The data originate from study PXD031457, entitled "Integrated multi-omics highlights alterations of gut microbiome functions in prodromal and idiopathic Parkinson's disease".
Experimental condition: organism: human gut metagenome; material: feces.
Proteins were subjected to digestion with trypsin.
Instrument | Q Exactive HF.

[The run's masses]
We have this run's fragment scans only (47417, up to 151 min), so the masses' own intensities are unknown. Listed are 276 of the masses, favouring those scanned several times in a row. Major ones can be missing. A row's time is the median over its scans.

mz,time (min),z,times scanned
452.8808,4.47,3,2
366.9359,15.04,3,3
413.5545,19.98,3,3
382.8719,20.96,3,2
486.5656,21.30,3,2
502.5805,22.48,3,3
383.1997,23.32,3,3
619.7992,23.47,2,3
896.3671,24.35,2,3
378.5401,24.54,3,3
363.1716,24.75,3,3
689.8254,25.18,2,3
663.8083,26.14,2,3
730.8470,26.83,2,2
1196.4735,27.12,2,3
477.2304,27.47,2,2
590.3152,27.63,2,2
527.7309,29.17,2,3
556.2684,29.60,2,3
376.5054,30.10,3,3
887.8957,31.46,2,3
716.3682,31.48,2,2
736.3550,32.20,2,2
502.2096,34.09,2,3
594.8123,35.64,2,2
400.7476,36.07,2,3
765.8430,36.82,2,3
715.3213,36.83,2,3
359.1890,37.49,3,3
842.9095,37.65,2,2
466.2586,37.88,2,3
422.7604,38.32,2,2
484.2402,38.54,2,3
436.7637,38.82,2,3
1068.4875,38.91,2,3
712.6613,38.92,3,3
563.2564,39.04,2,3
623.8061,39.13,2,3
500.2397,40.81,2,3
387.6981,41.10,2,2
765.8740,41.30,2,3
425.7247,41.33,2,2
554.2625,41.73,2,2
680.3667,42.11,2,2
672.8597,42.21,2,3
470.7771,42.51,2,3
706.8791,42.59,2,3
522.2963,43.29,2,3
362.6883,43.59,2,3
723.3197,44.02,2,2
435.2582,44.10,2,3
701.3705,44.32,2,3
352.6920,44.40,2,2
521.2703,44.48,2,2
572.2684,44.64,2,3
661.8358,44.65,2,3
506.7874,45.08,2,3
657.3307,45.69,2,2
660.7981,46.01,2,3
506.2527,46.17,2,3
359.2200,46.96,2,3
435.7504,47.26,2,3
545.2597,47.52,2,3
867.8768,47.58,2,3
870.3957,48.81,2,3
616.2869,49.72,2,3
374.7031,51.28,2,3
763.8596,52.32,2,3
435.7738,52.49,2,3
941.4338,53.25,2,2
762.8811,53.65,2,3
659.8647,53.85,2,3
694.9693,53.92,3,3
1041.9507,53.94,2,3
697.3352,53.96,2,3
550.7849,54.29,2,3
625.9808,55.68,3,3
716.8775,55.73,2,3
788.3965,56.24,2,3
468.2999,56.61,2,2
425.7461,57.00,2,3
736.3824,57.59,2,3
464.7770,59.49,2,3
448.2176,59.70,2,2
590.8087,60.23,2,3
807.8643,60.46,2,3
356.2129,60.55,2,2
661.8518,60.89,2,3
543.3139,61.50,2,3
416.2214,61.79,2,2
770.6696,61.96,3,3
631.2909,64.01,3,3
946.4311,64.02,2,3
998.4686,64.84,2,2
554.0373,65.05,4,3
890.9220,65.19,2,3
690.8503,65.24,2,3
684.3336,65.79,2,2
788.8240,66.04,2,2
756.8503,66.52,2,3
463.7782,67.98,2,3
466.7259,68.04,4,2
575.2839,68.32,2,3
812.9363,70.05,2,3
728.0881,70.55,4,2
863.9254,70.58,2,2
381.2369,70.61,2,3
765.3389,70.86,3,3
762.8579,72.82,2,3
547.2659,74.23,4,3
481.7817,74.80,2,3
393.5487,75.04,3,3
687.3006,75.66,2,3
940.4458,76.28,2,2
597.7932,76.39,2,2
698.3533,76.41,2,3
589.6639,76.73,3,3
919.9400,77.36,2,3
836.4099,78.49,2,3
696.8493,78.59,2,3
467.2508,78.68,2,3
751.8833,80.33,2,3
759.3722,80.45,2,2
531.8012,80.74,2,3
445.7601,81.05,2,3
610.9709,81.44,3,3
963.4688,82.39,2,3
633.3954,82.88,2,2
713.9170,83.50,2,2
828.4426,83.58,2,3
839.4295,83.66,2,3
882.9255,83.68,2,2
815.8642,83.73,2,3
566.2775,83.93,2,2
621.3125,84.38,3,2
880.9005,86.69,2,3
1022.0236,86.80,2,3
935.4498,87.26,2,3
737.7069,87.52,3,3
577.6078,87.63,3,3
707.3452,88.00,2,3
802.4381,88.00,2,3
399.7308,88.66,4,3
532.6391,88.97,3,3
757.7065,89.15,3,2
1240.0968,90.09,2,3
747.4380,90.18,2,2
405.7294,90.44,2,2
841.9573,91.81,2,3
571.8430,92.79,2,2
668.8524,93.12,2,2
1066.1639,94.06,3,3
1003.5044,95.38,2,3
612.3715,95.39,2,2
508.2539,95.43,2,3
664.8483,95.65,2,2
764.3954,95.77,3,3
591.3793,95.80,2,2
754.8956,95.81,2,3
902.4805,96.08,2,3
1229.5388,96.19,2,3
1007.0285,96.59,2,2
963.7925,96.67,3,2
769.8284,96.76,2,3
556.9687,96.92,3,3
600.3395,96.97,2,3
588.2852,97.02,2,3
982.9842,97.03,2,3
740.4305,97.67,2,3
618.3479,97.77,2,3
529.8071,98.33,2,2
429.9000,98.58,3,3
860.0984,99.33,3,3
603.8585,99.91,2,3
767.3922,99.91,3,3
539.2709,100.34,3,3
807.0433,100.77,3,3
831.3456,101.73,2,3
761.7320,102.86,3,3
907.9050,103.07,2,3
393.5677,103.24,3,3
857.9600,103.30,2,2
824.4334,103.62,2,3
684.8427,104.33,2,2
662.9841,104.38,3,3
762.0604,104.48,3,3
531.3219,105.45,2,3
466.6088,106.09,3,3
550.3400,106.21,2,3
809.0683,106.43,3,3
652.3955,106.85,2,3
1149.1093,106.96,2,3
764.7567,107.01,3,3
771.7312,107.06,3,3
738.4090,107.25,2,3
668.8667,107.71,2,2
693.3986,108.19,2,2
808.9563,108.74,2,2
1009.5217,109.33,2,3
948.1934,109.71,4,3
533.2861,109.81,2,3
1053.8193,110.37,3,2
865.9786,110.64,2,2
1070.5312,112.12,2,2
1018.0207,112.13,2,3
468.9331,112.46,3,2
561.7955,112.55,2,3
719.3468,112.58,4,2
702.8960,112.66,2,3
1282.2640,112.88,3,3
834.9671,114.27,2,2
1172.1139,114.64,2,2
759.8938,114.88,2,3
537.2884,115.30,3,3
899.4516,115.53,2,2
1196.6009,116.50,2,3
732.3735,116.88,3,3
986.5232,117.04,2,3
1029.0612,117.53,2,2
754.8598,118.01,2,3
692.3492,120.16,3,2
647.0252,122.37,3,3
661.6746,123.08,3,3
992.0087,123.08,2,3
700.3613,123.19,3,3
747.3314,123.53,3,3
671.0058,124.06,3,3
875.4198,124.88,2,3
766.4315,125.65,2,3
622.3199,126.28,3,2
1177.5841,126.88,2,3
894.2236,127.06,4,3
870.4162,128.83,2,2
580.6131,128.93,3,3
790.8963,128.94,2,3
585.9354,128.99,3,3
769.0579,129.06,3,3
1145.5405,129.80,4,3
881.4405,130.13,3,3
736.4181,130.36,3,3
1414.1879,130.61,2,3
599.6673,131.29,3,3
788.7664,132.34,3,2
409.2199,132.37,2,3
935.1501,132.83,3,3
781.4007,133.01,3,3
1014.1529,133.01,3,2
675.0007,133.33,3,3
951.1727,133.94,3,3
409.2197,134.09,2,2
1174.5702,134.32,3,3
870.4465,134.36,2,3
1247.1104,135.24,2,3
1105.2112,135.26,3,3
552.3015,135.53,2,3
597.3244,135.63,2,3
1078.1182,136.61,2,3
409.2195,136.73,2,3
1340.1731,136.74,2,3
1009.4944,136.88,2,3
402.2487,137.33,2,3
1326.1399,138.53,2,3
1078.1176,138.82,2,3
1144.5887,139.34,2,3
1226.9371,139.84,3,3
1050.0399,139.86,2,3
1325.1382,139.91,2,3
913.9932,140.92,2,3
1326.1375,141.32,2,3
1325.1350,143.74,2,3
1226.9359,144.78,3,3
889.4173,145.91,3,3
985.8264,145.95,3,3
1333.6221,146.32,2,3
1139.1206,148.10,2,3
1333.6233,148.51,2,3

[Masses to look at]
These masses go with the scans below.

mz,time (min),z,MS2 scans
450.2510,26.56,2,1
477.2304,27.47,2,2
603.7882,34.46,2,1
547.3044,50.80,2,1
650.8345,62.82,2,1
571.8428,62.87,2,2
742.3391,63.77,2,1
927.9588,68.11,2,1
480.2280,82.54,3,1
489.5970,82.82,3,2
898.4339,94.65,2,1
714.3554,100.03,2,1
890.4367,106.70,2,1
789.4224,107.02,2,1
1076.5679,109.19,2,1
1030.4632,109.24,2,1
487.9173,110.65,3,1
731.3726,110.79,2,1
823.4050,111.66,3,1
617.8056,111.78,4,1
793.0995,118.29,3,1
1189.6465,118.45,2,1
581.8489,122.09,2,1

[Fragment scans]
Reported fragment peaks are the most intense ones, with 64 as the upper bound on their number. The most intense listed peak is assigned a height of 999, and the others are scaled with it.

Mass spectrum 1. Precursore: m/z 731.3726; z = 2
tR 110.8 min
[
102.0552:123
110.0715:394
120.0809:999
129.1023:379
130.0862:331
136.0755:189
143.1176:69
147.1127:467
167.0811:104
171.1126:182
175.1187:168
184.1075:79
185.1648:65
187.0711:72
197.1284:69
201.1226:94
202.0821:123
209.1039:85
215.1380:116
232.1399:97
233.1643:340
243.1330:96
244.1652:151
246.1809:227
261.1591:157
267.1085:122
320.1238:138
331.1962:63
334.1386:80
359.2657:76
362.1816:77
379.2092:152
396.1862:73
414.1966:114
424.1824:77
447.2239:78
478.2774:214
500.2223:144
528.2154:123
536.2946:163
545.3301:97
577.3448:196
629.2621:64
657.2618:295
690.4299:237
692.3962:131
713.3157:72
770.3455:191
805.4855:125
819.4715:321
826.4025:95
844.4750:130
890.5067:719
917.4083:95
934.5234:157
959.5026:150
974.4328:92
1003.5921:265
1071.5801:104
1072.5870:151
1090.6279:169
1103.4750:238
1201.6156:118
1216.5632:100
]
Peak labels: 147.1127 = y1; 246.1809 = y2; 359.2657 = y3; 545.3301 = y5; 692.3962 = y6; 805.4855 = y7; 934.5234 = y8; 1071.5801 = y9; 536.2946 = y9 2+; 320.1238 = b3; 528.2154 = b5; 657.2618 = b6; 770.3455 = b7; 917.4083 = b8; 974.4328 = b9; 1103.4750 = b10; 1216.5632 = b11; 129.1023 = y1-H2O; 130.0862 = y1-NH3; 500.2223 = a5; 187.0711 = internal GE; 209.1039 = internal AH; 215.1380 = internal EI-CO; 233.1643 = internal IF-CO; 243.1330 = internal EI; 261.1591 = internal IF; 267.1085 = internal HE; 334.1386 = internal DFA; 447.2239 = internal EIFG; 102.0552 = imm(E); 110.0715 = imm(H); 120.0809 = imm(F)
Rank 1: GDFAHEIFGELVK
Reliability: 99%
Probably co-isolated: LGSNSLAELVVFGR/2 at m/z 731.41, with 171.1126 = b2; 175.1187 = y1; 232.1399 = y2; 379.2092 = y3; 478.2774 = y4; 577.3448 = y5; 690.4299 = y6; 819.4715 = y7; 890.5067 = y8; 1003.5921 = y9; 1090.6279 = y10

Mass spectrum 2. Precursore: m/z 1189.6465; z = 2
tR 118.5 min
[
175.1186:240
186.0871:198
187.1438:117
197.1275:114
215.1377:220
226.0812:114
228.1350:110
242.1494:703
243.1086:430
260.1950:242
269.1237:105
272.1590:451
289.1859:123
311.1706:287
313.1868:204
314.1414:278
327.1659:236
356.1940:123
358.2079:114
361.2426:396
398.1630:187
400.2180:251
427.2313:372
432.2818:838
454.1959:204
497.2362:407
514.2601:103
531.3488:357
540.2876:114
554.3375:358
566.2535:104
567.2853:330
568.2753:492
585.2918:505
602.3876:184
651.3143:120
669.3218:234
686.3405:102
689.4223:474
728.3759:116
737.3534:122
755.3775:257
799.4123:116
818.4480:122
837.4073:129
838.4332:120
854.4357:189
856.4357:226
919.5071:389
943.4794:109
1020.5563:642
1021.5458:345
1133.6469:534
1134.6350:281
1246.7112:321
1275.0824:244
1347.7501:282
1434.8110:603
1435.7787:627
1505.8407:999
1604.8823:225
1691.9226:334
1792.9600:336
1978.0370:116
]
Peak labels: 260.1950 = y2; 361.2426 = y3; 432.2818 = y4; 531.3488 = y5; 602.3876 = y6; 689.4223 = y7; 818.4480 = y8; 919.5071 = y9; 1020.5563 = y10; 1133.6469 = y11; 1246.7112 = y12; 1347.7501 = y13; 1434.8110 = y14; 1505.8407 = y15; 1604.8823 = y16; 1691.9226 = y17; 1792.9600 = y18; 1978.0370 = y20; 272.1590 = b3; 400.2180 = b4; 514.2601 = b5; 585.2918 = b6; 686.3405 = b7; 943.4794 = b10; 497.2362 = b5-NH3; 567.2853 = b6-H2O; 568.2753 = b6-NH3; 669.3218 = b7-NH3; 755.3775 = b8-H2O; 854.4357 = b9-H2O; 186.0871 = internal NA; 187.1438 = internal TL-CO; 197.1275 = internal TL-H2O; 215.1377 = internal TL; 242.1494 = internal LQ; 243.1086 = internal QN; 313.1868 = internal ALQ; 314.1414 = internal QNA; 356.1940 = internal LQN
Rank 1: SALQNATSVASTLLTTESAVATIK as its M+1 isotope
Reliability: 99%

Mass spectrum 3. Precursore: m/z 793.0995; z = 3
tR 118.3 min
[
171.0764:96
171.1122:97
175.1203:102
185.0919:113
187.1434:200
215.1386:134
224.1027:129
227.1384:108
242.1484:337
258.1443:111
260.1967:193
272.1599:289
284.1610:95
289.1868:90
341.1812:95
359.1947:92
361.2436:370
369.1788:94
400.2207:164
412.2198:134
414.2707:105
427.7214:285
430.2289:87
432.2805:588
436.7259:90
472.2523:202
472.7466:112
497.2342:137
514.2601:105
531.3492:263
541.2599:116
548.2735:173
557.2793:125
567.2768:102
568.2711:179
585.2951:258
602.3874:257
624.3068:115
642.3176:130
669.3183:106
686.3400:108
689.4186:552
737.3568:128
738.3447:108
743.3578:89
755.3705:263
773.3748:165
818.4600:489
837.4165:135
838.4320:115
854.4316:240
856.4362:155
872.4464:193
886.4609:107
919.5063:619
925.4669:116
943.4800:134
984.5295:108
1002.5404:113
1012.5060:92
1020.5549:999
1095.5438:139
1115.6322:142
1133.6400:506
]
Peak labels: 260.1967 = y2; 361.2436 = y3; 432.2805 = y4; 531.3492 = y5; 602.3874 = y6; 689.4186 = y7; 818.4600 = y8; 919.5063 = y9; 1020.5549 = y10; 1133.6400 = y11; 272.1599 = b3; 400.2207 = b4; 514.2601 = b5; 585.2951 = b6; 686.3400 = b7; 773.3748 = b8; 872.4464 = b9; 943.4800 = b10; 414.2707 = y4-H2O; 1002.5404 = y10-H2O; 1115.6322 = y11-H2O; 497.2342 = b5-NH3; 568.2711 = b6-NH3; 669.3183 = b7-NH3; 755.3705 = b8-H2O; 854.4316 = b9-H2O; 925.4669 = b10-H2O; 1012.5060 = b11-H2O; 171.1122 = internal VA; 187.1434 = internal TL-CO; 215.1386 = internal TL; 242.1484 = internal LQ; 258.1443 = internal SVA; 359.1947 = internal ATSV
Rank 1: SALQNATSVASTLLTTESAVATIK
Reliability: 99%

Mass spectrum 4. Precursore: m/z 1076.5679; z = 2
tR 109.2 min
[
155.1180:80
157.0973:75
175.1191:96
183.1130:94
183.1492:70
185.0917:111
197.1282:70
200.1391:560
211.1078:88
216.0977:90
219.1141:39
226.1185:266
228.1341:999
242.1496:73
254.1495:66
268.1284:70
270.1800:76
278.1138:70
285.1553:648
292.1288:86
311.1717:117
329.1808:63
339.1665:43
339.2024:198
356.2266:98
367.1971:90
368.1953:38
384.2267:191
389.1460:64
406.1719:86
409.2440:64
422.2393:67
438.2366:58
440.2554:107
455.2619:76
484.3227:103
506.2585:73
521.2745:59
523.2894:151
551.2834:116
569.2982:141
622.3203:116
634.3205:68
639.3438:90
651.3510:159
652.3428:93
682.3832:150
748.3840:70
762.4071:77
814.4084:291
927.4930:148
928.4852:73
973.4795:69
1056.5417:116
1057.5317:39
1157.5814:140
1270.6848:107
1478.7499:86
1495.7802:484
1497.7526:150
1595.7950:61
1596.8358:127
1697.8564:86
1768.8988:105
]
Peak labels: 409.2440 = y3; 523.2894 = y4; 651.3510 = y5; 814.4084 = y6; 927.4930 = y7; 1056.5417 = y8; 1157.5814 = y9; 1270.6848 = y10; 1495.7802 = y12; 748.3840 = y12 2+; 1596.8358 = y13; 1697.8564 = y14; 1768.8988 = y15; 228.1341 = b2; 285.1553 = b3; 384.2267 = b4; 455.2619 = b5; 506.2585 = y4-NH3; 634.3205 = y5-NH3; 1478.7499 = y12-NH3; 211.1078 = b2-NH3; 268.1284 = b3-NH3; 367.1971 = b4-NH3; 438.2366 = b5-NH3; 639.3438 = b7-H2O; 200.1391 = a2; 356.2266 = a4; 157.0973 = internal GV; 226.1185 = internal PQ; 242.1496 = internal QL; 270.1800 = internal IGV; 278.1138 = internal NY; 292.1288 = internal YQ; 329.1808 = internal GVAT; 339.2024 = internal PQL; 406.1719 = internal YQN
Rank 1: NIGVATTPQLTEIYQNYVK
Reliability: 99%

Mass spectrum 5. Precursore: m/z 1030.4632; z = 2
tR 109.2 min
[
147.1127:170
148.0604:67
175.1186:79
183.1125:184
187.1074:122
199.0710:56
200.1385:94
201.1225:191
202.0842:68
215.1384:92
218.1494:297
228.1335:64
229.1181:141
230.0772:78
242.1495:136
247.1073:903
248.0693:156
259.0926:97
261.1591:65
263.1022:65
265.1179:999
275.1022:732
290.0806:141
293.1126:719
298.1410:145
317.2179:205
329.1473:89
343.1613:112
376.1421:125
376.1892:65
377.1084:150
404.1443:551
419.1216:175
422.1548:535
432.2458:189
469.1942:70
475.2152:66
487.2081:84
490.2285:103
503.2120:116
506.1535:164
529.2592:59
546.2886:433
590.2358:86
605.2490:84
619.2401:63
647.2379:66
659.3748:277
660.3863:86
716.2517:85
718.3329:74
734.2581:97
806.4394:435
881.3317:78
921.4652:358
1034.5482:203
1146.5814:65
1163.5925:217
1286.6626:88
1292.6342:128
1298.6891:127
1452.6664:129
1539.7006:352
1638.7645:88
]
Peak labels: 147.1127 = y1; 218.1494 = y2; 317.2179 = y3; 432.2458 = y4; 546.2886 = y5; 659.3748 = y6; 806.4394 = y7; 921.4652 = y8; 1034.5482 = y9; 1163.5925 = y10; 1292.6342 = y11; 1452.6664 = y12; 1539.7006 = y13; 1638.7645 = y14; 293.1126 = b2; 422.1548 = b3; 200.1385 = y2-H2O; 201.1225 = y2-NH3; 529.2592 = y5-NH3; 275.1022 = b2-H2O; 404.1443 = b3-H2O; 503.2120 = b4-H2O; 265.1179 = a2; 187.1074 = internal VS; 228.1335 = internal LN; 229.1181 = internal EV; 230.0772 = internal ND; 248.0693 = internal SC[+57.0215]; 259.0926 = internal EE; 261.1591 = internal FL; 263.1022 = internal DF; 290.0806 = internal C[+57.0215]E; 329.1473 = internal NDV; 343.1613 = internal LND; 376.1892 = internal LDF; 419.1216 = internal C[+57.0215]EE; 490.2285 = internal DFLN; 506.1535 = internal SC[+57.0215]EE
Rank 1: EYEVSC[+57.0215]EELDFLNDVAK
Reliability: 99%

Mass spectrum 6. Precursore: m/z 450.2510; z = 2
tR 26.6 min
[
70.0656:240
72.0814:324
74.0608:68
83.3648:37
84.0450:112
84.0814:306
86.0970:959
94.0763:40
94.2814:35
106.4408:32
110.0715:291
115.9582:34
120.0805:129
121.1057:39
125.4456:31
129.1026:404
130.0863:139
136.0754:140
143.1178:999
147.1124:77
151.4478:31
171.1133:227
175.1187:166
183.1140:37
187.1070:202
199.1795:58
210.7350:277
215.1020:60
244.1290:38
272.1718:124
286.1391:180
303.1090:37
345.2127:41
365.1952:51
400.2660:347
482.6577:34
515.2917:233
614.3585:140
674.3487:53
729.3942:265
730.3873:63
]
Peak labels: 175.1187 = y1; 272.1718 = y2; 400.2660 = y3; 515.2917 = y4; 614.3585 = y5; 729.3942 = y6; 365.1952 = y6 2+; 171.1133 = b2; 286.1391 = b3; 143.1178 = a2; 187.1070 = internal DV-CO; 215.1020 = internal DV; 244.1290 = internal DK; 70.0656 = imm(P); 72.0814 = imm(V); 84.0814 = imm(K-NH3); 86.0970 = imm(L/I)
Rank 1: GLDVDKPR
Reliability: 99%

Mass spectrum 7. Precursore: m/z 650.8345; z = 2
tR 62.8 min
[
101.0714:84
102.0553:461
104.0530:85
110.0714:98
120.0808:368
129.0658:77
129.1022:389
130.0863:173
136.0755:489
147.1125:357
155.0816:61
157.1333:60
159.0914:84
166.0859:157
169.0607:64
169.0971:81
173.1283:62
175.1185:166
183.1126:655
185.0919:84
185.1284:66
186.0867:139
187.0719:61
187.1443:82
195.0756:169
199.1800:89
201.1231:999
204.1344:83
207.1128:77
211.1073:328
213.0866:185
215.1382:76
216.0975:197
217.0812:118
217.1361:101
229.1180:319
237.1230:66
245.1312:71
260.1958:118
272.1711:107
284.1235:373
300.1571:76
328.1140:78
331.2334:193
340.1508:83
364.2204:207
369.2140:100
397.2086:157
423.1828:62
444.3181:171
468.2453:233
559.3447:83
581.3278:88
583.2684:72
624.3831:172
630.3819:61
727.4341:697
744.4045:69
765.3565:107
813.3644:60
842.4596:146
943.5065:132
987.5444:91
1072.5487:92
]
Peak labels: 147.1125 = y1; 260.1958 = y2; 331.2334 = y3; 444.3181 = y4; 559.3447 = y5; 630.3819 = y6; 727.4341 = y7; 364.2204 = y7 2+; 842.4596 = y8; 943.5065 = y9; 1072.5487 = y10; 229.1180 = b2; 129.1022 = y1-H2O; 130.0863 = y1-NH3; 211.1073 = b2-H2O; 340.1508 = b3-H2O; 102.0553 = a1; 201.1231 = a2; 157.1333 = internal IA-CO; 169.0971 = internal PA; 185.0919 = internal DP-CO; 185.1284 = internal IA; 187.0719 = internal AD; 213.0866 = internal DP; 217.0812 = internal TD; 284.1235 = internal DPA; 300.1571 = internal ADI; 397.2086 = internal PADI; 468.2453 = internal PADIA; 581.3278 = internal PADIAL
Rank 1: EVETDPADIALK
Reliability: 99%

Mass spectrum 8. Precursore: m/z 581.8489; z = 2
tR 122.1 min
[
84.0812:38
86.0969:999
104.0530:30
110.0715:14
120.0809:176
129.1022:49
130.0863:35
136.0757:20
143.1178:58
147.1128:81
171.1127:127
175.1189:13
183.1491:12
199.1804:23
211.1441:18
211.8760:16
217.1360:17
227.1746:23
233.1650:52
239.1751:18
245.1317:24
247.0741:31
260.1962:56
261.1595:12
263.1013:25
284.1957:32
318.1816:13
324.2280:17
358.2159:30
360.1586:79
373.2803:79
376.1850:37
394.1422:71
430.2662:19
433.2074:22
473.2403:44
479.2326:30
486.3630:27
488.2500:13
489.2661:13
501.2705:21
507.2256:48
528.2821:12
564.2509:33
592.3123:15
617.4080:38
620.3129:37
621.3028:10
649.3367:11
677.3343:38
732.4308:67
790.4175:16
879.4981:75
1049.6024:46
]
Peak labels: 147.1128 = y1; 260.1962 = y2; 373.2803 = y3; 486.3630 = y4; 617.4080 = y5; 732.4308 = y6; 879.4981 = y7; 1049.6024 = y9; 171.1127 = b2; 284.1957 = b3; 677.3343 = b6; 790.4175 = b7; 129.1022 = y1-H2O; 130.0863 = y1-NH3; 528.2821 = b5-H2O; 143.1178 = a2; 649.3367 = a6; 199.1804 = internal IL-CO; 217.1360 = internal MI-CO; 227.1746 = internal IL; 233.1650 = internal LF-CO; 245.1317 = internal MI; 247.0741 = internal DM; 261.1595 = internal LF; 263.1013 = internal FD; 318.1816 = internal GLF; 358.2159 = internal MIL; 360.1586 = internal DMI; 376.1850 = internal LFD; 394.1422 = internal FDM; 433.2074 = internal GLFD; 473.2403 = internal DMIL; 507.2256 = internal LFDM; 84.0812 = imm(K-NH3); 86.0969 = imm(L/I); 104.0530 = imm(M); 120.0809 = imm(F)
Rank 1: IGLFDMILLK
Reliability: 99%

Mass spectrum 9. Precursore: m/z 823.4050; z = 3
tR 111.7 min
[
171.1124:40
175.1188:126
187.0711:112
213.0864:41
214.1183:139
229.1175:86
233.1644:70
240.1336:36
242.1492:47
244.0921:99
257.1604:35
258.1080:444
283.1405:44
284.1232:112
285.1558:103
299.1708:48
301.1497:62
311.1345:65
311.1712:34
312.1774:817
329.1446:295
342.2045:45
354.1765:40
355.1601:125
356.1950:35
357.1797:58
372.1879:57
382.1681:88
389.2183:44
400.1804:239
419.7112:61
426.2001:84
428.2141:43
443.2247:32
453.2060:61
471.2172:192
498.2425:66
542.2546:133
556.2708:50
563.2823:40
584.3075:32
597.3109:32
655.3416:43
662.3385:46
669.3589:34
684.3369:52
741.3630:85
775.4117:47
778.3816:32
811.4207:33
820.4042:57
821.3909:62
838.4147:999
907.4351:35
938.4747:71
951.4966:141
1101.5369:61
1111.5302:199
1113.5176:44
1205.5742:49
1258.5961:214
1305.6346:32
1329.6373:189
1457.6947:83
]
Peak labels: 175.1188 = y1; 312.1774 = y2; 498.2425 = y4; 597.3109 = y5; 684.3369 = y6; 741.3630 = y7; 838.4147 = y8; 419.7112 = y8 2+; 951.4966 = y9; 1111.5302 = y10; 556.2708 = y10 2+; 1258.5961 = y11; 1329.6373 = y12; 1457.6947 = y13; 907.4351 = y17 2+; 258.1080 = b3; 329.1446 = b4; 400.1804 = b5; 471.2172 = b6; 542.2546 = b7; 655.3416 = b8; 820.4042 = y8-H2O; 821.3909 = y8-NH3; 311.1345 = b4-H2O; 382.1681 = b5-H2O; 453.2060 = b6-H2O; 301.1497 = a4; 372.1879 = a5; 443.2247 = a6; 171.1124 = internal IG; 187.0711 = internal AD; 214.1183 = internal AAA; 242.1492 = internal LQ; 244.0921 = internal GEG; 285.1558 = internal AAAA; 299.1708 = internal GLQ; 428.2141 = internal EGLQ
Rank 1: AADAAAAIGEGLQAFC[+57.0215]IPGSVADHR
Reliability: 99%

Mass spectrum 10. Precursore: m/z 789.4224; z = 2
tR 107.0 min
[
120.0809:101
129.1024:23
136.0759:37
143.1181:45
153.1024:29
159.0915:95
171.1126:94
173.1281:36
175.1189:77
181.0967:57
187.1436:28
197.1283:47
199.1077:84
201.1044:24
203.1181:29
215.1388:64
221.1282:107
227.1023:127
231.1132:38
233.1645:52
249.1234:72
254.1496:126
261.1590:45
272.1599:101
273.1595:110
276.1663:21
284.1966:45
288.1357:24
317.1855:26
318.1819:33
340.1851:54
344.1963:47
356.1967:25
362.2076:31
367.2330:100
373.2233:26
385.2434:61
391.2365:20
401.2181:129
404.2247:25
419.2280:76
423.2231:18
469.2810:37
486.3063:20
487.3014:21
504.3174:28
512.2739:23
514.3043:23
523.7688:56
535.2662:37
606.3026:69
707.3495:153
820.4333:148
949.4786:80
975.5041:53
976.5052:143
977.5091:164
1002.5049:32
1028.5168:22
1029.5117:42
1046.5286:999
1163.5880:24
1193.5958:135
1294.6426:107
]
Peak labels: 175.1189 = y1; 276.1663 = y2; 404.2247 = y3; 535.2662 = y4; 606.3026 = y5; 707.3495 = y6; 820.4333 = y7; 949.4786 = y8; 1046.5286 = y9; 523.7688 = y9 2+; 1193.5958 = y10; 1294.6426 = y11; 171.1126 = b2; 284.1966 = b3; 385.2434 = b4; 1028.5168 = y9-H2O; 1029.5117 = y9-NH3; 153.1024 = b2-H2O; 367.2330 = b4-H2O; 514.3043 = b5-H2O; 143.1181 = a2; 187.1436 = internal IT-CO; 197.1283 = internal IT-H2O; 199.1077 = internal PE-CO; 215.1388 = internal IT; 221.1282 = internal TF-CO; 227.1023 = internal PE; 231.1132 = internal TF-H2O; 249.1234 = internal TF; 254.1496 = internal GIT-H2O; 272.1599 = internal GIT; 340.1851 = internal PEI; 344.1963 = internal ITF-H2O; 362.2076 = internal ITF; 419.2280 = internal GITF; 512.2739 = internal PEITA; 120.0809 = imm(F)
Rank 1: LGITFPEITAMQTR
Reliability: 99%

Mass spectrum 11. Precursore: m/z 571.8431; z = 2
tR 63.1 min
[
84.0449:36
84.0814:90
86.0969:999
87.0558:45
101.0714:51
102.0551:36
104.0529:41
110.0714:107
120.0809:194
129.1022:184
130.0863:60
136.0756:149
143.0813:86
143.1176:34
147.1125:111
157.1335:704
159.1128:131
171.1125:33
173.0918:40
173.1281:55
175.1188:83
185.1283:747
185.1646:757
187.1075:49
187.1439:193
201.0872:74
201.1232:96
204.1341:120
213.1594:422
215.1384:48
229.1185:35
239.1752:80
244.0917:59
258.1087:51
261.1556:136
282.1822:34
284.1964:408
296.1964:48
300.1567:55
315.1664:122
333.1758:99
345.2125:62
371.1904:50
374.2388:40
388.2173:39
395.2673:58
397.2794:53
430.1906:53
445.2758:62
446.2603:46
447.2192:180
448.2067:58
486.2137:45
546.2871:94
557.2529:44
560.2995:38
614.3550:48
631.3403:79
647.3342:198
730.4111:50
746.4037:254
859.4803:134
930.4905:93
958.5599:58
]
Peak labels: 147.1125 = y1; 204.1341 = y2; 333.1758 = y3; 447.2192 = y4; 546.2871 = y5; 647.3342 = y6; 746.4037 = y7; 859.4803 = y8; 958.5599 = y9; 185.1283 = b2; 284.1964 = b3; 397.2794 = b4; 129.1022 = y1-H2O; 130.0863 = y1-NH3; 187.1075 = y2-NH3; 315.1664 = y3-H2O; 430.1906 = y4-NH3; 157.1335 = a2; 173.1281 = internal VT-CO; 185.1646 = internal IV-CO; 201.1232 = internal VT; 213.1594 = internal IV; 244.0917 = internal NE; 84.0449 = imm(E-H2O); 84.0814 = imm(K-NH3); 86.0969 = imm(L/I); 87.0558 = imm(N); 102.0551 = imm(E)
Rank 1: AIVIVTVNEGK
Reliability: 99%

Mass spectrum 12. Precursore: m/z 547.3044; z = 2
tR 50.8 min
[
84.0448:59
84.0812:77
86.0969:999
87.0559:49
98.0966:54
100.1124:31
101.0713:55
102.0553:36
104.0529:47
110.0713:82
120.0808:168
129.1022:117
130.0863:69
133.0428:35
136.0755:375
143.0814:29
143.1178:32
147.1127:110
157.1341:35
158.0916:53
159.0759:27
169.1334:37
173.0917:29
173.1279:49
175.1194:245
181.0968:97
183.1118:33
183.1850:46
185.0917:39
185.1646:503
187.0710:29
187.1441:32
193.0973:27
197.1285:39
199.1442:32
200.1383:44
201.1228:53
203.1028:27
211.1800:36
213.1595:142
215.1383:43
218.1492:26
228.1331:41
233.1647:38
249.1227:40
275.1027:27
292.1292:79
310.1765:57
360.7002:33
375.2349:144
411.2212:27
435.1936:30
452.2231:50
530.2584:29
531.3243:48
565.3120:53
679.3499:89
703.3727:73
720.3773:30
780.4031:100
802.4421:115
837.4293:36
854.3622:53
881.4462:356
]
Peak labels: 175.1194 = y1; 452.2231 = y3; 565.3120 = y4; 679.3499 = y5; 780.4031 = y6; 881.4462 = y7; 213.1595 = b2; 158.0916 = y1-NH3; 435.1936 = y3-NH3; 185.1646 = a2; 185.0917 = internal TT-H2O; 187.1441 = internal IT-CO; 197.1285 = internal IT-H2O; 200.1383 = internal NL-CO; 203.1028 = internal TT; 215.1383 = internal IT; 228.1331 = internal NL; 86.0969 = imm(L/I); 87.0559 = imm(N); 136.0755 = imm(Y)
Rank 1: VITTNLNYR
Reliability: 99%

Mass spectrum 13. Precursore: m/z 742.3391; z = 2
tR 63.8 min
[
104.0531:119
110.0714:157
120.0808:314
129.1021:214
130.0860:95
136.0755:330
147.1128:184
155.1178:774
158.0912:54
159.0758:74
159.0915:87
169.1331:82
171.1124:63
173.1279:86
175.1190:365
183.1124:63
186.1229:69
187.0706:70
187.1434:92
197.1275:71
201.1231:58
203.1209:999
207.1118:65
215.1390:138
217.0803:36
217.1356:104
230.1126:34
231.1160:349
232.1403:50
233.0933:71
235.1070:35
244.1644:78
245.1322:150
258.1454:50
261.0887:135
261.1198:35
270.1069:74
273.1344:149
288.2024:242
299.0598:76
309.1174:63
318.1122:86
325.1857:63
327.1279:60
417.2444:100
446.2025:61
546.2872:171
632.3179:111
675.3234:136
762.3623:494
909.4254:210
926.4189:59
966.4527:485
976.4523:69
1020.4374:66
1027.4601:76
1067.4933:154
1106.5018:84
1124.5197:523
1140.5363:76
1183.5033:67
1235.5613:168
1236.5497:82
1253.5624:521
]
Peak labels: 175.1190 = y1; 288.2024 = y2; 417.2444 = y3; 546.2872 = y4; 675.3234 = y5; 762.3623 = y6; 909.4254 = y7; 966.4527 = y8; 1067.4933 = y9; 1124.5197 = y10; 1253.5624 = y11; 231.1160 = b2; 158.0912 = y1-NH3; 1106.5018 = y10-H2O; 1235.5613 = y11-H2O; 203.1209 = a2; 159.0758 = internal GT; 187.0706 = internal EG; 207.1118 = internal FS-CO; 217.0803 = internal SE; 233.0933 = internal ME-CO; 235.1070 = internal FS; 261.0887 = internal ME; 318.1122 = internal MEG; 104.0531 = imm(M); 120.0808 = imm(F)
Rank 1: VMEGTGFSEEELR
Reliability: 99%

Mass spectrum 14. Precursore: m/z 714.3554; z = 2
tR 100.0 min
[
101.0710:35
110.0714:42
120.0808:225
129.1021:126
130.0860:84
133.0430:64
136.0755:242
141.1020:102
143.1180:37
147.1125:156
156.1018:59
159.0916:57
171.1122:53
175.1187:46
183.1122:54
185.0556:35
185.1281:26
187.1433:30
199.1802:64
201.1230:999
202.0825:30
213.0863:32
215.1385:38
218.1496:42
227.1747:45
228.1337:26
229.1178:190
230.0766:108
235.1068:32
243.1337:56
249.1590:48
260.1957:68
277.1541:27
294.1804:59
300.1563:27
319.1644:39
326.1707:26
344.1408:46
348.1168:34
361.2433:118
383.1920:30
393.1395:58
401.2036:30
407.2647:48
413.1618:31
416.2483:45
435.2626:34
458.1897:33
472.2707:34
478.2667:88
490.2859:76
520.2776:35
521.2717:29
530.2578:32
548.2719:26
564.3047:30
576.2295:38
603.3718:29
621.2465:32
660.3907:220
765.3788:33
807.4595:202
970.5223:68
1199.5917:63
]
Peak labels: 147.1125 = y1; 260.1957 = y2; 361.2433 = y3; 490.2859 = y4; 603.3718 = y5; 660.3907 = y6; 807.4595 = y7; 970.5223 = y8; 1199.5917 = y10; 229.1178 = b2; 344.1408 = b3; 458.1897 = b4; 621.2465 = b5; 129.1021 = y1-H2O; 130.0860 = y1-NH3; 472.2707 = y4-H2O; 201.1230 = a2; 143.1180 = internal GL-CO; 171.1122 = internal GL; 187.1433 = internal TL-CO; 202.0825 = internal DN-CO; 215.1385 = internal TL; 230.0766 = internal DN; 243.1337 = internal LE; 300.1563 = internal GLE; 393.1395 = internal DNY; 401.2036 = internal GLET; 120.0808 = imm(F); 136.0755 = imm(Y)
Rank 1: DIDNYFGLETLK
Reliability: 99%

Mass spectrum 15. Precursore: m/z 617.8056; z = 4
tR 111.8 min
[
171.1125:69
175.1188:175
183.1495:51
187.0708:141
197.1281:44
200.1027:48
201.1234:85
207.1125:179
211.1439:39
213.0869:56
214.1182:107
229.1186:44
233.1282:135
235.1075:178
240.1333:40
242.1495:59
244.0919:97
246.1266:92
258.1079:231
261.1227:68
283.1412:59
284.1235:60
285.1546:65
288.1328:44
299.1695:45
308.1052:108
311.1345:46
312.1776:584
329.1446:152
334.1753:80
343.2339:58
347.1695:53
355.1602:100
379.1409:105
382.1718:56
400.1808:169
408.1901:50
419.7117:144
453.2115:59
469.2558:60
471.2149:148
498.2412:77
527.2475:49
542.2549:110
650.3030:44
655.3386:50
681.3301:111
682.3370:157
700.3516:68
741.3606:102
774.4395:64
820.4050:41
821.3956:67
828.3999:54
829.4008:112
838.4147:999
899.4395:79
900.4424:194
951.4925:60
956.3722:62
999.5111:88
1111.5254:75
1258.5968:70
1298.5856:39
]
The same neutral mass as scan 9, in a different charge state and at about the same time. Recurring here: that scan's y2, y4, y7, y8, y8 2+, y9, y10 and y11.
Peak labels: 175.1188 = y1; 312.1776 = y2; 498.2412 = y4; 741.3606 = y7; 838.4147 = y8; 419.7117 = y8 2+; 951.4925 = y9; 1111.5254 = y10; 1258.5968 = y11; 258.1079 = b3; 329.1446 = b4; 400.1808 = b5; 471.2149 = b6; 542.2549 = b7; 655.3386 = b8; 820.4050 = y8-H2O; 821.3956 = y8-NH3; 311.1345 = b4-H2O; 382.1718 = b5-H2O; 453.2115 = b6-H2O; 171.1125 = internal IG; 183.1495 = internal IP-CO; 187.0708 = internal AD; 200.1027 = internal QA; 211.1439 = internal IP; 214.1182 = internal AAA; 242.1495 = internal LQ; 244.0919 = internal GEG; 285.1546 = internal AAAA; 299.1695 = internal GLQ; 308.1052 = internal FC[+57.0215]; 347.1695 = internal QAF; 379.1409 = internal AFC[+57.0215]; 527.2475 = internal PGSVAD
Rank 1: AADAAAAIGEGLQAFC[+57.0215]IPGSVADHR
Reliability: 99%
Probably co-isolated: AYVAFPDFFR/2 at m/z 616.81, with 235.1075 = b2; 334.1753 = b3; 469.2558 = y3; 681.3301 = y5; 828.3999 = y6; 899.4395 = y7

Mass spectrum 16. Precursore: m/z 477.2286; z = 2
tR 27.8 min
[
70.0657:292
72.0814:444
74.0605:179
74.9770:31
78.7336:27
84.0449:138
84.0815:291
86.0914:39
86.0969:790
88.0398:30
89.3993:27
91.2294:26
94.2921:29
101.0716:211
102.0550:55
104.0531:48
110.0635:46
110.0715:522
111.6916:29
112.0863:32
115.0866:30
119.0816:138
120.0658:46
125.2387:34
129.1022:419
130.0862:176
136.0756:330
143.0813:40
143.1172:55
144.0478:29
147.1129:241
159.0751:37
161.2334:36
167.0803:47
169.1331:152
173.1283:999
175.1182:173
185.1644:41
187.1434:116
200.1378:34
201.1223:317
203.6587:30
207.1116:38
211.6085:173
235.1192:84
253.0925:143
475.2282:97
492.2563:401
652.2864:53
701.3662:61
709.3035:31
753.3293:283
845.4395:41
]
Peak labels: no assignments
Rank 1: no confident match

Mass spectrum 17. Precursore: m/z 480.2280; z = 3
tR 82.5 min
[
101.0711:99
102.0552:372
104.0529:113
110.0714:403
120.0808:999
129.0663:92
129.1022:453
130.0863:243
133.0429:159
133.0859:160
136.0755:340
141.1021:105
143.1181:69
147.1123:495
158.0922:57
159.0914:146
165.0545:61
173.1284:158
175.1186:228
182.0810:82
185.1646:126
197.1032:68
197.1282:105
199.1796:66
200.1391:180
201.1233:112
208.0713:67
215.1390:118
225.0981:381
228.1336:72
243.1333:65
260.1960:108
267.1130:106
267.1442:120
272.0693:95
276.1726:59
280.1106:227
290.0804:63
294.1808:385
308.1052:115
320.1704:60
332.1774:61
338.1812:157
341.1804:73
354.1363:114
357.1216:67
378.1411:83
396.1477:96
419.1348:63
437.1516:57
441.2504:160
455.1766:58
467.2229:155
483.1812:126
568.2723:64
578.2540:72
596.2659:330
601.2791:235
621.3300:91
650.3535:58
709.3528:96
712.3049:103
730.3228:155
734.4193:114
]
Peak labels: 147.1123 = y1; 294.1808 = y2; 441.2504 = y3; 601.2791 = y4; 730.3228 = y5; 201.1233 = b2; 338.1812 = b3; 467.2229 = b4; 596.2659 = b5; 709.3528 = b6; 129.1022 = y1-H2O; 130.0863 = y1-NH3; 276.1726 = y2-H2O; 712.3049 = y5-H2O; 320.1704 = b3-H2O; 578.2540 = b5-H2O; 173.1284 = a2; 568.2723 = a5; 197.1032 = internal SH-CO; 215.1390 = internal EL-CO; 225.0981 = internal SH; 243.1333 = internal EL; 272.0693 = internal EC[+57.0215]-H2O; 280.1106 = internal C[+57.0215]F-CO; 290.0804 = internal EC[+57.0215]; 308.1052 = internal C[+57.0215]F; 378.1411 = internal HEE-H2O; 396.1477 = internal HEE; 419.1348 = internal EC[+57.0215]F-H2O; 437.1516 = internal EC[+57.0215]F; 455.1766 = internal C[+57.0215]FF; 483.1812 = internal SHEE; 102.0552 = imm(E); 110.0714 = imm(H); 120.0808 = imm(F); 133.0429 = imm(C(cam))
Rank 1: LSHEELEC[+57.0215]FFK
Reliability: 99%

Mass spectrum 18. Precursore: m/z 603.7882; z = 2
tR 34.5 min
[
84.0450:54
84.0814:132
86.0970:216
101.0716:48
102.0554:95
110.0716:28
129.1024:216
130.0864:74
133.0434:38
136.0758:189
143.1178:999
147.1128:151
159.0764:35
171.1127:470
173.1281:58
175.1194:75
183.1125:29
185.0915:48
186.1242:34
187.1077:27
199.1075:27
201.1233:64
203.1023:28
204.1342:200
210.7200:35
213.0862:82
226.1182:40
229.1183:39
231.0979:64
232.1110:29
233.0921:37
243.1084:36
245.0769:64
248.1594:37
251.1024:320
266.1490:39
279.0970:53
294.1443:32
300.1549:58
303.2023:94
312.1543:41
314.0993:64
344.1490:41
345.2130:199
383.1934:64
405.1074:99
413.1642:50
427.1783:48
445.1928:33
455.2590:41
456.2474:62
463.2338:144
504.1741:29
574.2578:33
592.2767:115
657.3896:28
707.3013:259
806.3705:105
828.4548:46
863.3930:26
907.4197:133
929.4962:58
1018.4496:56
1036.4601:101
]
Peak labels: 147.1128 = y1; 204.1342 = y2; 303.2023 = y3; 463.2338 = y4; 592.2767 = y5; 707.3013 = y6; 806.3705 = y7; 907.4197 = y8; 1036.4601 = y9; 171.1127 = b2; 300.1549 = b3; 129.1024 = y1-H2O; 130.0864 = y1-NH3; 186.1242 = y2-H2O; 187.1077 = y2-NH3; 1018.4496 = y9-H2O; 383.1934 = b4-H2O; 143.1178 = a2; 173.1281 = internal TV-CO; 183.1125 = internal TV-H2O; 201.1233 = internal TV; 203.1023 = internal ET-CO; 213.0862 = internal ET-H2O; 229.1183 = internal VE; 231.0979 = internal ET; 245.0769 = internal DE; 405.1074 = internal DEC[+57.0215]; 445.1928 = internal ETVD; 504.1741 = internal VDEC[+57.0215]; 84.0450 = imm(E-H2O); 84.0814 = imm(K-NH3); 102.0554 = imm(E); 133.0434 = imm(C(cam))
Rank 1: AVETVDEC[+57.0215]VGK
Reliability: 99%

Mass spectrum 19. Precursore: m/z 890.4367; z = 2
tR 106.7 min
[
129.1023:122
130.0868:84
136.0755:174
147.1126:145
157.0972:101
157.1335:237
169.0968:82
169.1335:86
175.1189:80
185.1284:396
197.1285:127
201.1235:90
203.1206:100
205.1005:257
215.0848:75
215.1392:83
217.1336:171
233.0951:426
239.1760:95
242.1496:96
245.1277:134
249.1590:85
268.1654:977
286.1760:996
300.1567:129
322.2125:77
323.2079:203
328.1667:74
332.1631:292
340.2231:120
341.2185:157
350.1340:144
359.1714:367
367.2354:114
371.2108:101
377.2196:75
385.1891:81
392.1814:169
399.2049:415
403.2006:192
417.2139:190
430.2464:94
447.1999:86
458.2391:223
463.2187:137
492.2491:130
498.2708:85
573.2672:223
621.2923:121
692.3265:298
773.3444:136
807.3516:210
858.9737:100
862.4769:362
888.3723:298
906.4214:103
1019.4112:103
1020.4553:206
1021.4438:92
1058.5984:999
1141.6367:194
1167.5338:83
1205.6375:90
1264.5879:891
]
Peak labels: 147.1126 = y1; 377.2196 = y3; 492.2491 = y4; 621.2923 = y5; 692.3265 = y6; 807.3516 = y7; 906.4214 = y8; 1020.4553 = y9; 1167.5338 = y10; 1264.5879 = y11; 185.1284 = b2; 286.1760 = b3; 417.2139 = b4; 129.1023 = y1-H2O; 130.0868 = y1-NH3; 268.1654 = b3-H2O; 399.2049 = b4-H2O; 498.2708 = b5-H2O; 157.1335 = a2; 169.1335 = internal VP-CO; 197.1285 = internal VP; 205.1005 = internal TM-CO; 215.0848 = internal TM-H2O; 215.1392 = internal LT; 217.1336 = internal PF-CO; 233.0951 = internal TM; 245.1277 = internal PF; 328.1667 = internal MVP; 332.1631 = internal TMV; 359.1714 = internal PFN; 458.2391 = internal VPFN; 573.2672 = internal PFNVD
Rank 1: ALTMVPFNVDAEDMVK
Reliability: 99%

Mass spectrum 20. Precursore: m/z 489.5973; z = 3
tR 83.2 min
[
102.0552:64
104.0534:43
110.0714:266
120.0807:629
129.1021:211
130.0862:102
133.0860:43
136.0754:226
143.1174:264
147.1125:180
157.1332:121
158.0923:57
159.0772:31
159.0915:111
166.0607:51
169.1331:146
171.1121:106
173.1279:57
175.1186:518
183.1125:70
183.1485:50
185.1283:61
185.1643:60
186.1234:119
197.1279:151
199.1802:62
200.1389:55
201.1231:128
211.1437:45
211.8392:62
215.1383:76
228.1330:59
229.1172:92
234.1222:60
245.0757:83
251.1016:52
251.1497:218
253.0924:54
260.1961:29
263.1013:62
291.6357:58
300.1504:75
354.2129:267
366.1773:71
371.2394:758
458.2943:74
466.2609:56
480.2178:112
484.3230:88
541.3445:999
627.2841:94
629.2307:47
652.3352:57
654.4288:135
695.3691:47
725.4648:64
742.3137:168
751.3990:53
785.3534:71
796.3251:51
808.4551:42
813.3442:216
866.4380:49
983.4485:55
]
Peak labels: 175.1186 = y1; 371.2394 = y3; 186.1234 = y3 2+; 484.3230 = y4; 541.3445 = y5; 654.4288 = y6; 725.4648 = y7; 251.1497 = b2; 366.1773 = b3; 480.2178 = b4; 627.2841 = b5; 742.3137 = b6; 813.3442 = b7; 983.4485 = b9; 158.0923 = y1-NH3; 354.2129 = y3-NH3; 796.3251 = b7-NH3; 785.3534 = a7; 143.1174 = internal LG-CO; 157.1332 = internal AL-CO; 169.1331 = internal PV-CO; 171.1121 = internal LG; 183.1485 = internal IP-CO; 185.1283 = internal AL; 197.1279 = internal PV; 211.1437 = internal IP; 253.0924 = internal HD; 263.1013 = internal FD; 110.0714 = imm(H); 120.0807 = imm(F)
Rank 1: LHDNFDALGIPVR
Reliability: 99%

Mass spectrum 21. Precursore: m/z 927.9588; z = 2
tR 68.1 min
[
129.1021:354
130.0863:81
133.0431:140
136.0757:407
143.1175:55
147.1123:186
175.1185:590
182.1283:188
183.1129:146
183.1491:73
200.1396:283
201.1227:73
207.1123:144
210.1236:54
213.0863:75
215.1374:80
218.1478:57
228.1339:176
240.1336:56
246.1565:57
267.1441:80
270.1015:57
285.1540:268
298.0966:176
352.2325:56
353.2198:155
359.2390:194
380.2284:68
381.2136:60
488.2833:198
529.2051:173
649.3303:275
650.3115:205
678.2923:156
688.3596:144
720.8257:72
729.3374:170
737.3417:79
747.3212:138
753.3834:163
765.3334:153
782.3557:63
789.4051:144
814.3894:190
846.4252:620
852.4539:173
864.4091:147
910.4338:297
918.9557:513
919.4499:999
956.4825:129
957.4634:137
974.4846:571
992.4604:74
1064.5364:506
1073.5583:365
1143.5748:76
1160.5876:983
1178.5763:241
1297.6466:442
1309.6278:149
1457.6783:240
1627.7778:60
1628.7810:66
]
Peak labels: 175.1185 = y1; 246.1565 = y2; 359.2390 = y3; 488.2833 = y4; 688.3596 = y6; 789.4051 = y7; 846.4252 = y8; 974.4846 = y9; 1073.5583 = y10; 1160.5876 = y11; 1297.6466 = y12; 649.3303 = y12 2+; 1457.6783 = y13; 729.3374 = y13 2+; 1627.7778 = y15; 814.3894 = y15 2+; 228.1339 = b2; 285.1540 = b3; 782.3557 = b7; 956.4825 = y9-H2O; 957.4634 = y9-NH3; 1143.5748 = y11-NH3; 720.8257 = y13-NH3 2+; 210.1236 = b2-H2O; 267.1441 = b3-H2O; 380.2284 = b4-H2O; 381.2136 = b4-NH3; 678.2923 = b6-NH3; 765.3334 = b7-NH3; 864.4091 = b8-NH3; 992.4604 = b9-NH3; 200.1396 = a2; 918.9557 = prec-H2O 2+; 919.4499 = prec-NH3 2+; 270.1015 = internal C[+57.0215]H-CO; 298.0966 = internal C[+57.0215]H; 133.0431 = imm(C(cam)); 1628.7810 = y15 isotope
Rank 1: QVGLC[+57.0215]HSVQGTAEELAR
Reliability: 99%

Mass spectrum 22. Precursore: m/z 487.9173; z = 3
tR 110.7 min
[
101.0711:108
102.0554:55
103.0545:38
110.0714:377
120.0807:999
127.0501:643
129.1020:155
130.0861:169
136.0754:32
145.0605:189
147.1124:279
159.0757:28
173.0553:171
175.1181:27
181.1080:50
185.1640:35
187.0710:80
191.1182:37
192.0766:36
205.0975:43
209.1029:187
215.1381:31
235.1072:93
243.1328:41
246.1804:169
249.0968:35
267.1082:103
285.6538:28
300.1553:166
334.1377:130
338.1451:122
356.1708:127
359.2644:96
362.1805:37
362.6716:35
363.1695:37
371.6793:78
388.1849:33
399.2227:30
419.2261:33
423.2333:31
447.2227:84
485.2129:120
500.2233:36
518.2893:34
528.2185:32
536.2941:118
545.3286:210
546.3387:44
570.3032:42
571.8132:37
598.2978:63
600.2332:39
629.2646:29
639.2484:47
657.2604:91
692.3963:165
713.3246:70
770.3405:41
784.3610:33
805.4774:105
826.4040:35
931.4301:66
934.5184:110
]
The same neutral mass as scan 1, in a different charge state and at about the same time. Shared peaks include that scan's y1, y2, y3, y5, y6, y7, y8 and y9 2+.
Peak labels: 147.1124 = y1; 246.1804 = y2; 359.2644 = y3; 545.3286 = y5; 692.3963 = y6; 805.4774 = y7; 934.5184 = y8; 536.2941 = y9 2+; 571.8132 = y10 2+; 173.0553 = b2; 528.2185 = b5; 657.2604 = b6; 770.3405 = b7; 129.1020 = y1-H2O; 130.0861 = y1-NH3; 639.2484 = b6-H2O; 145.0605 = a2; 500.2233 = a5; 629.2646 = a6; 159.0757 = internal GE-CO; 181.1080 = internal AH-CO; 187.0710 = internal GE; 205.0975 = internal FG; 209.1029 = internal AH; 215.1381 = internal EI-CO; 243.1328 = internal EI; 249.0968 = internal HE-H2O; 267.1082 = internal HE; 300.1553 = internal GEL; 334.1377 = internal DFA; 338.1451 = internal AHE; 356.1708 = internal FAH; 399.2227 = internal GELV; 447.2227 = internal EIFG; 485.2129 = internal FAHE; 102.0554 = imm(E); 110.0714 = imm(H); 120.0807 = imm(F)
Rank 1: GDFAHEIFGELVK
Reliability: 99%

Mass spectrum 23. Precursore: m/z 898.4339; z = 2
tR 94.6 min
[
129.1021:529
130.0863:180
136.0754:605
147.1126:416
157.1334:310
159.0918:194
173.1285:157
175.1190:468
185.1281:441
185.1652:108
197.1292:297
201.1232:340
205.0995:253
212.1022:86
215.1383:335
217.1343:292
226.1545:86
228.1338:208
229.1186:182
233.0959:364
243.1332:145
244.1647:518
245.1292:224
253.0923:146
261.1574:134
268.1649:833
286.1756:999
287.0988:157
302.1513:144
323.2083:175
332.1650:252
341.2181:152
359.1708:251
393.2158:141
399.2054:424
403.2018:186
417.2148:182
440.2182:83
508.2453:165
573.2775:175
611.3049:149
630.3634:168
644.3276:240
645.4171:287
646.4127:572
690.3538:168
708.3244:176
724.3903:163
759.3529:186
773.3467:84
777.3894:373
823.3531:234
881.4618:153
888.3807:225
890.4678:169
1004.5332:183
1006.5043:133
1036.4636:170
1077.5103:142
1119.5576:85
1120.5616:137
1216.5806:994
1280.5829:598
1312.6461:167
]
Compared with scan 19, this peptide measures about 15.99 Da heavier. Recurring here: that scan's b2, b3, b4 and y1. Moved by the same mass: that scan's y3 to 393.2158, y4 to 508.2453, y6 to 708.3244, y7 to 823.3531, y9 to 1036.4636.
Peak labels: 147.1126 = y1; 393.2158 = y3; 508.2453 = y4; 708.3244 = y6; 823.3531 = y7; 1036.4636 = y9; 1280.5829 = y11; 185.1281 = b2; 286.1756 = b3; 417.2148 = b4; 129.1021 = y1-H2O; 130.0863 = y1-NH3; 644.3276 = y6-CH4SO; 759.3529 = y7-CH4SO; 1216.5806 = y11-CH4SO; 268.1649 = b3-H2O; 399.2054 = b4-H2O; 157.1334 = a2; 332.1650 = internal TMV; 359.1708 = internal PFN
Rank 1: ALTMVPFNVDAEDM[+15.9949]VK
Reliability: 99%

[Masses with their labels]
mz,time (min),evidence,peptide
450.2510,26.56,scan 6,GLDVDKPR
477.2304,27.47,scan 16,unknown
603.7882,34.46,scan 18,AVETVDEC[+57.0215]VGK
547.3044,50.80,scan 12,VITTNLNYR
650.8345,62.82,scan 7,EVETDPADIALK
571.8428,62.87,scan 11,AIVIVTVNEGK
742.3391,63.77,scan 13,VMEGTGFSEEELR
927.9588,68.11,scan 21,QVGLC[+57.0215]HSVQGTAEELAR
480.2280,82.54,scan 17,LSHEELEC[+57.0215]FFK
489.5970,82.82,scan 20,LHDNFDALGIPVR
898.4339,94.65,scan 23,ALTMVPFNVDAEDM[+15.9949]VK
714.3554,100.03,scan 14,DIDNYFGLETLK
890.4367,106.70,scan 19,ALTMVPFNVDAEDMVK
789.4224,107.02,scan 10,LGITFPEITAMQTR
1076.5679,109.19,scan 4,NIGVATTPQLTEIYQNYVK
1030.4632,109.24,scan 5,EYEVSC[+57.0215]EELDFLNDVAK
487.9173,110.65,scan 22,GDFAHEIFGELVK
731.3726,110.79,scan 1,GDFAHEIFGELVK
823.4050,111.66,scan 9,AADAAAAIGEGLQAFC[+57.0215]IPGSVADHR
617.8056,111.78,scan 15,AADAAAAIGEGLQAFC[+57.0215]IPGSVADHR
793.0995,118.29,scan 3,SALQNATSVASTLLTTESAVATIK
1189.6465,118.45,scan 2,SALQNATSVASTLLTTESAVATIK as its M+1 isotope
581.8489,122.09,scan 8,IGLFDMILLK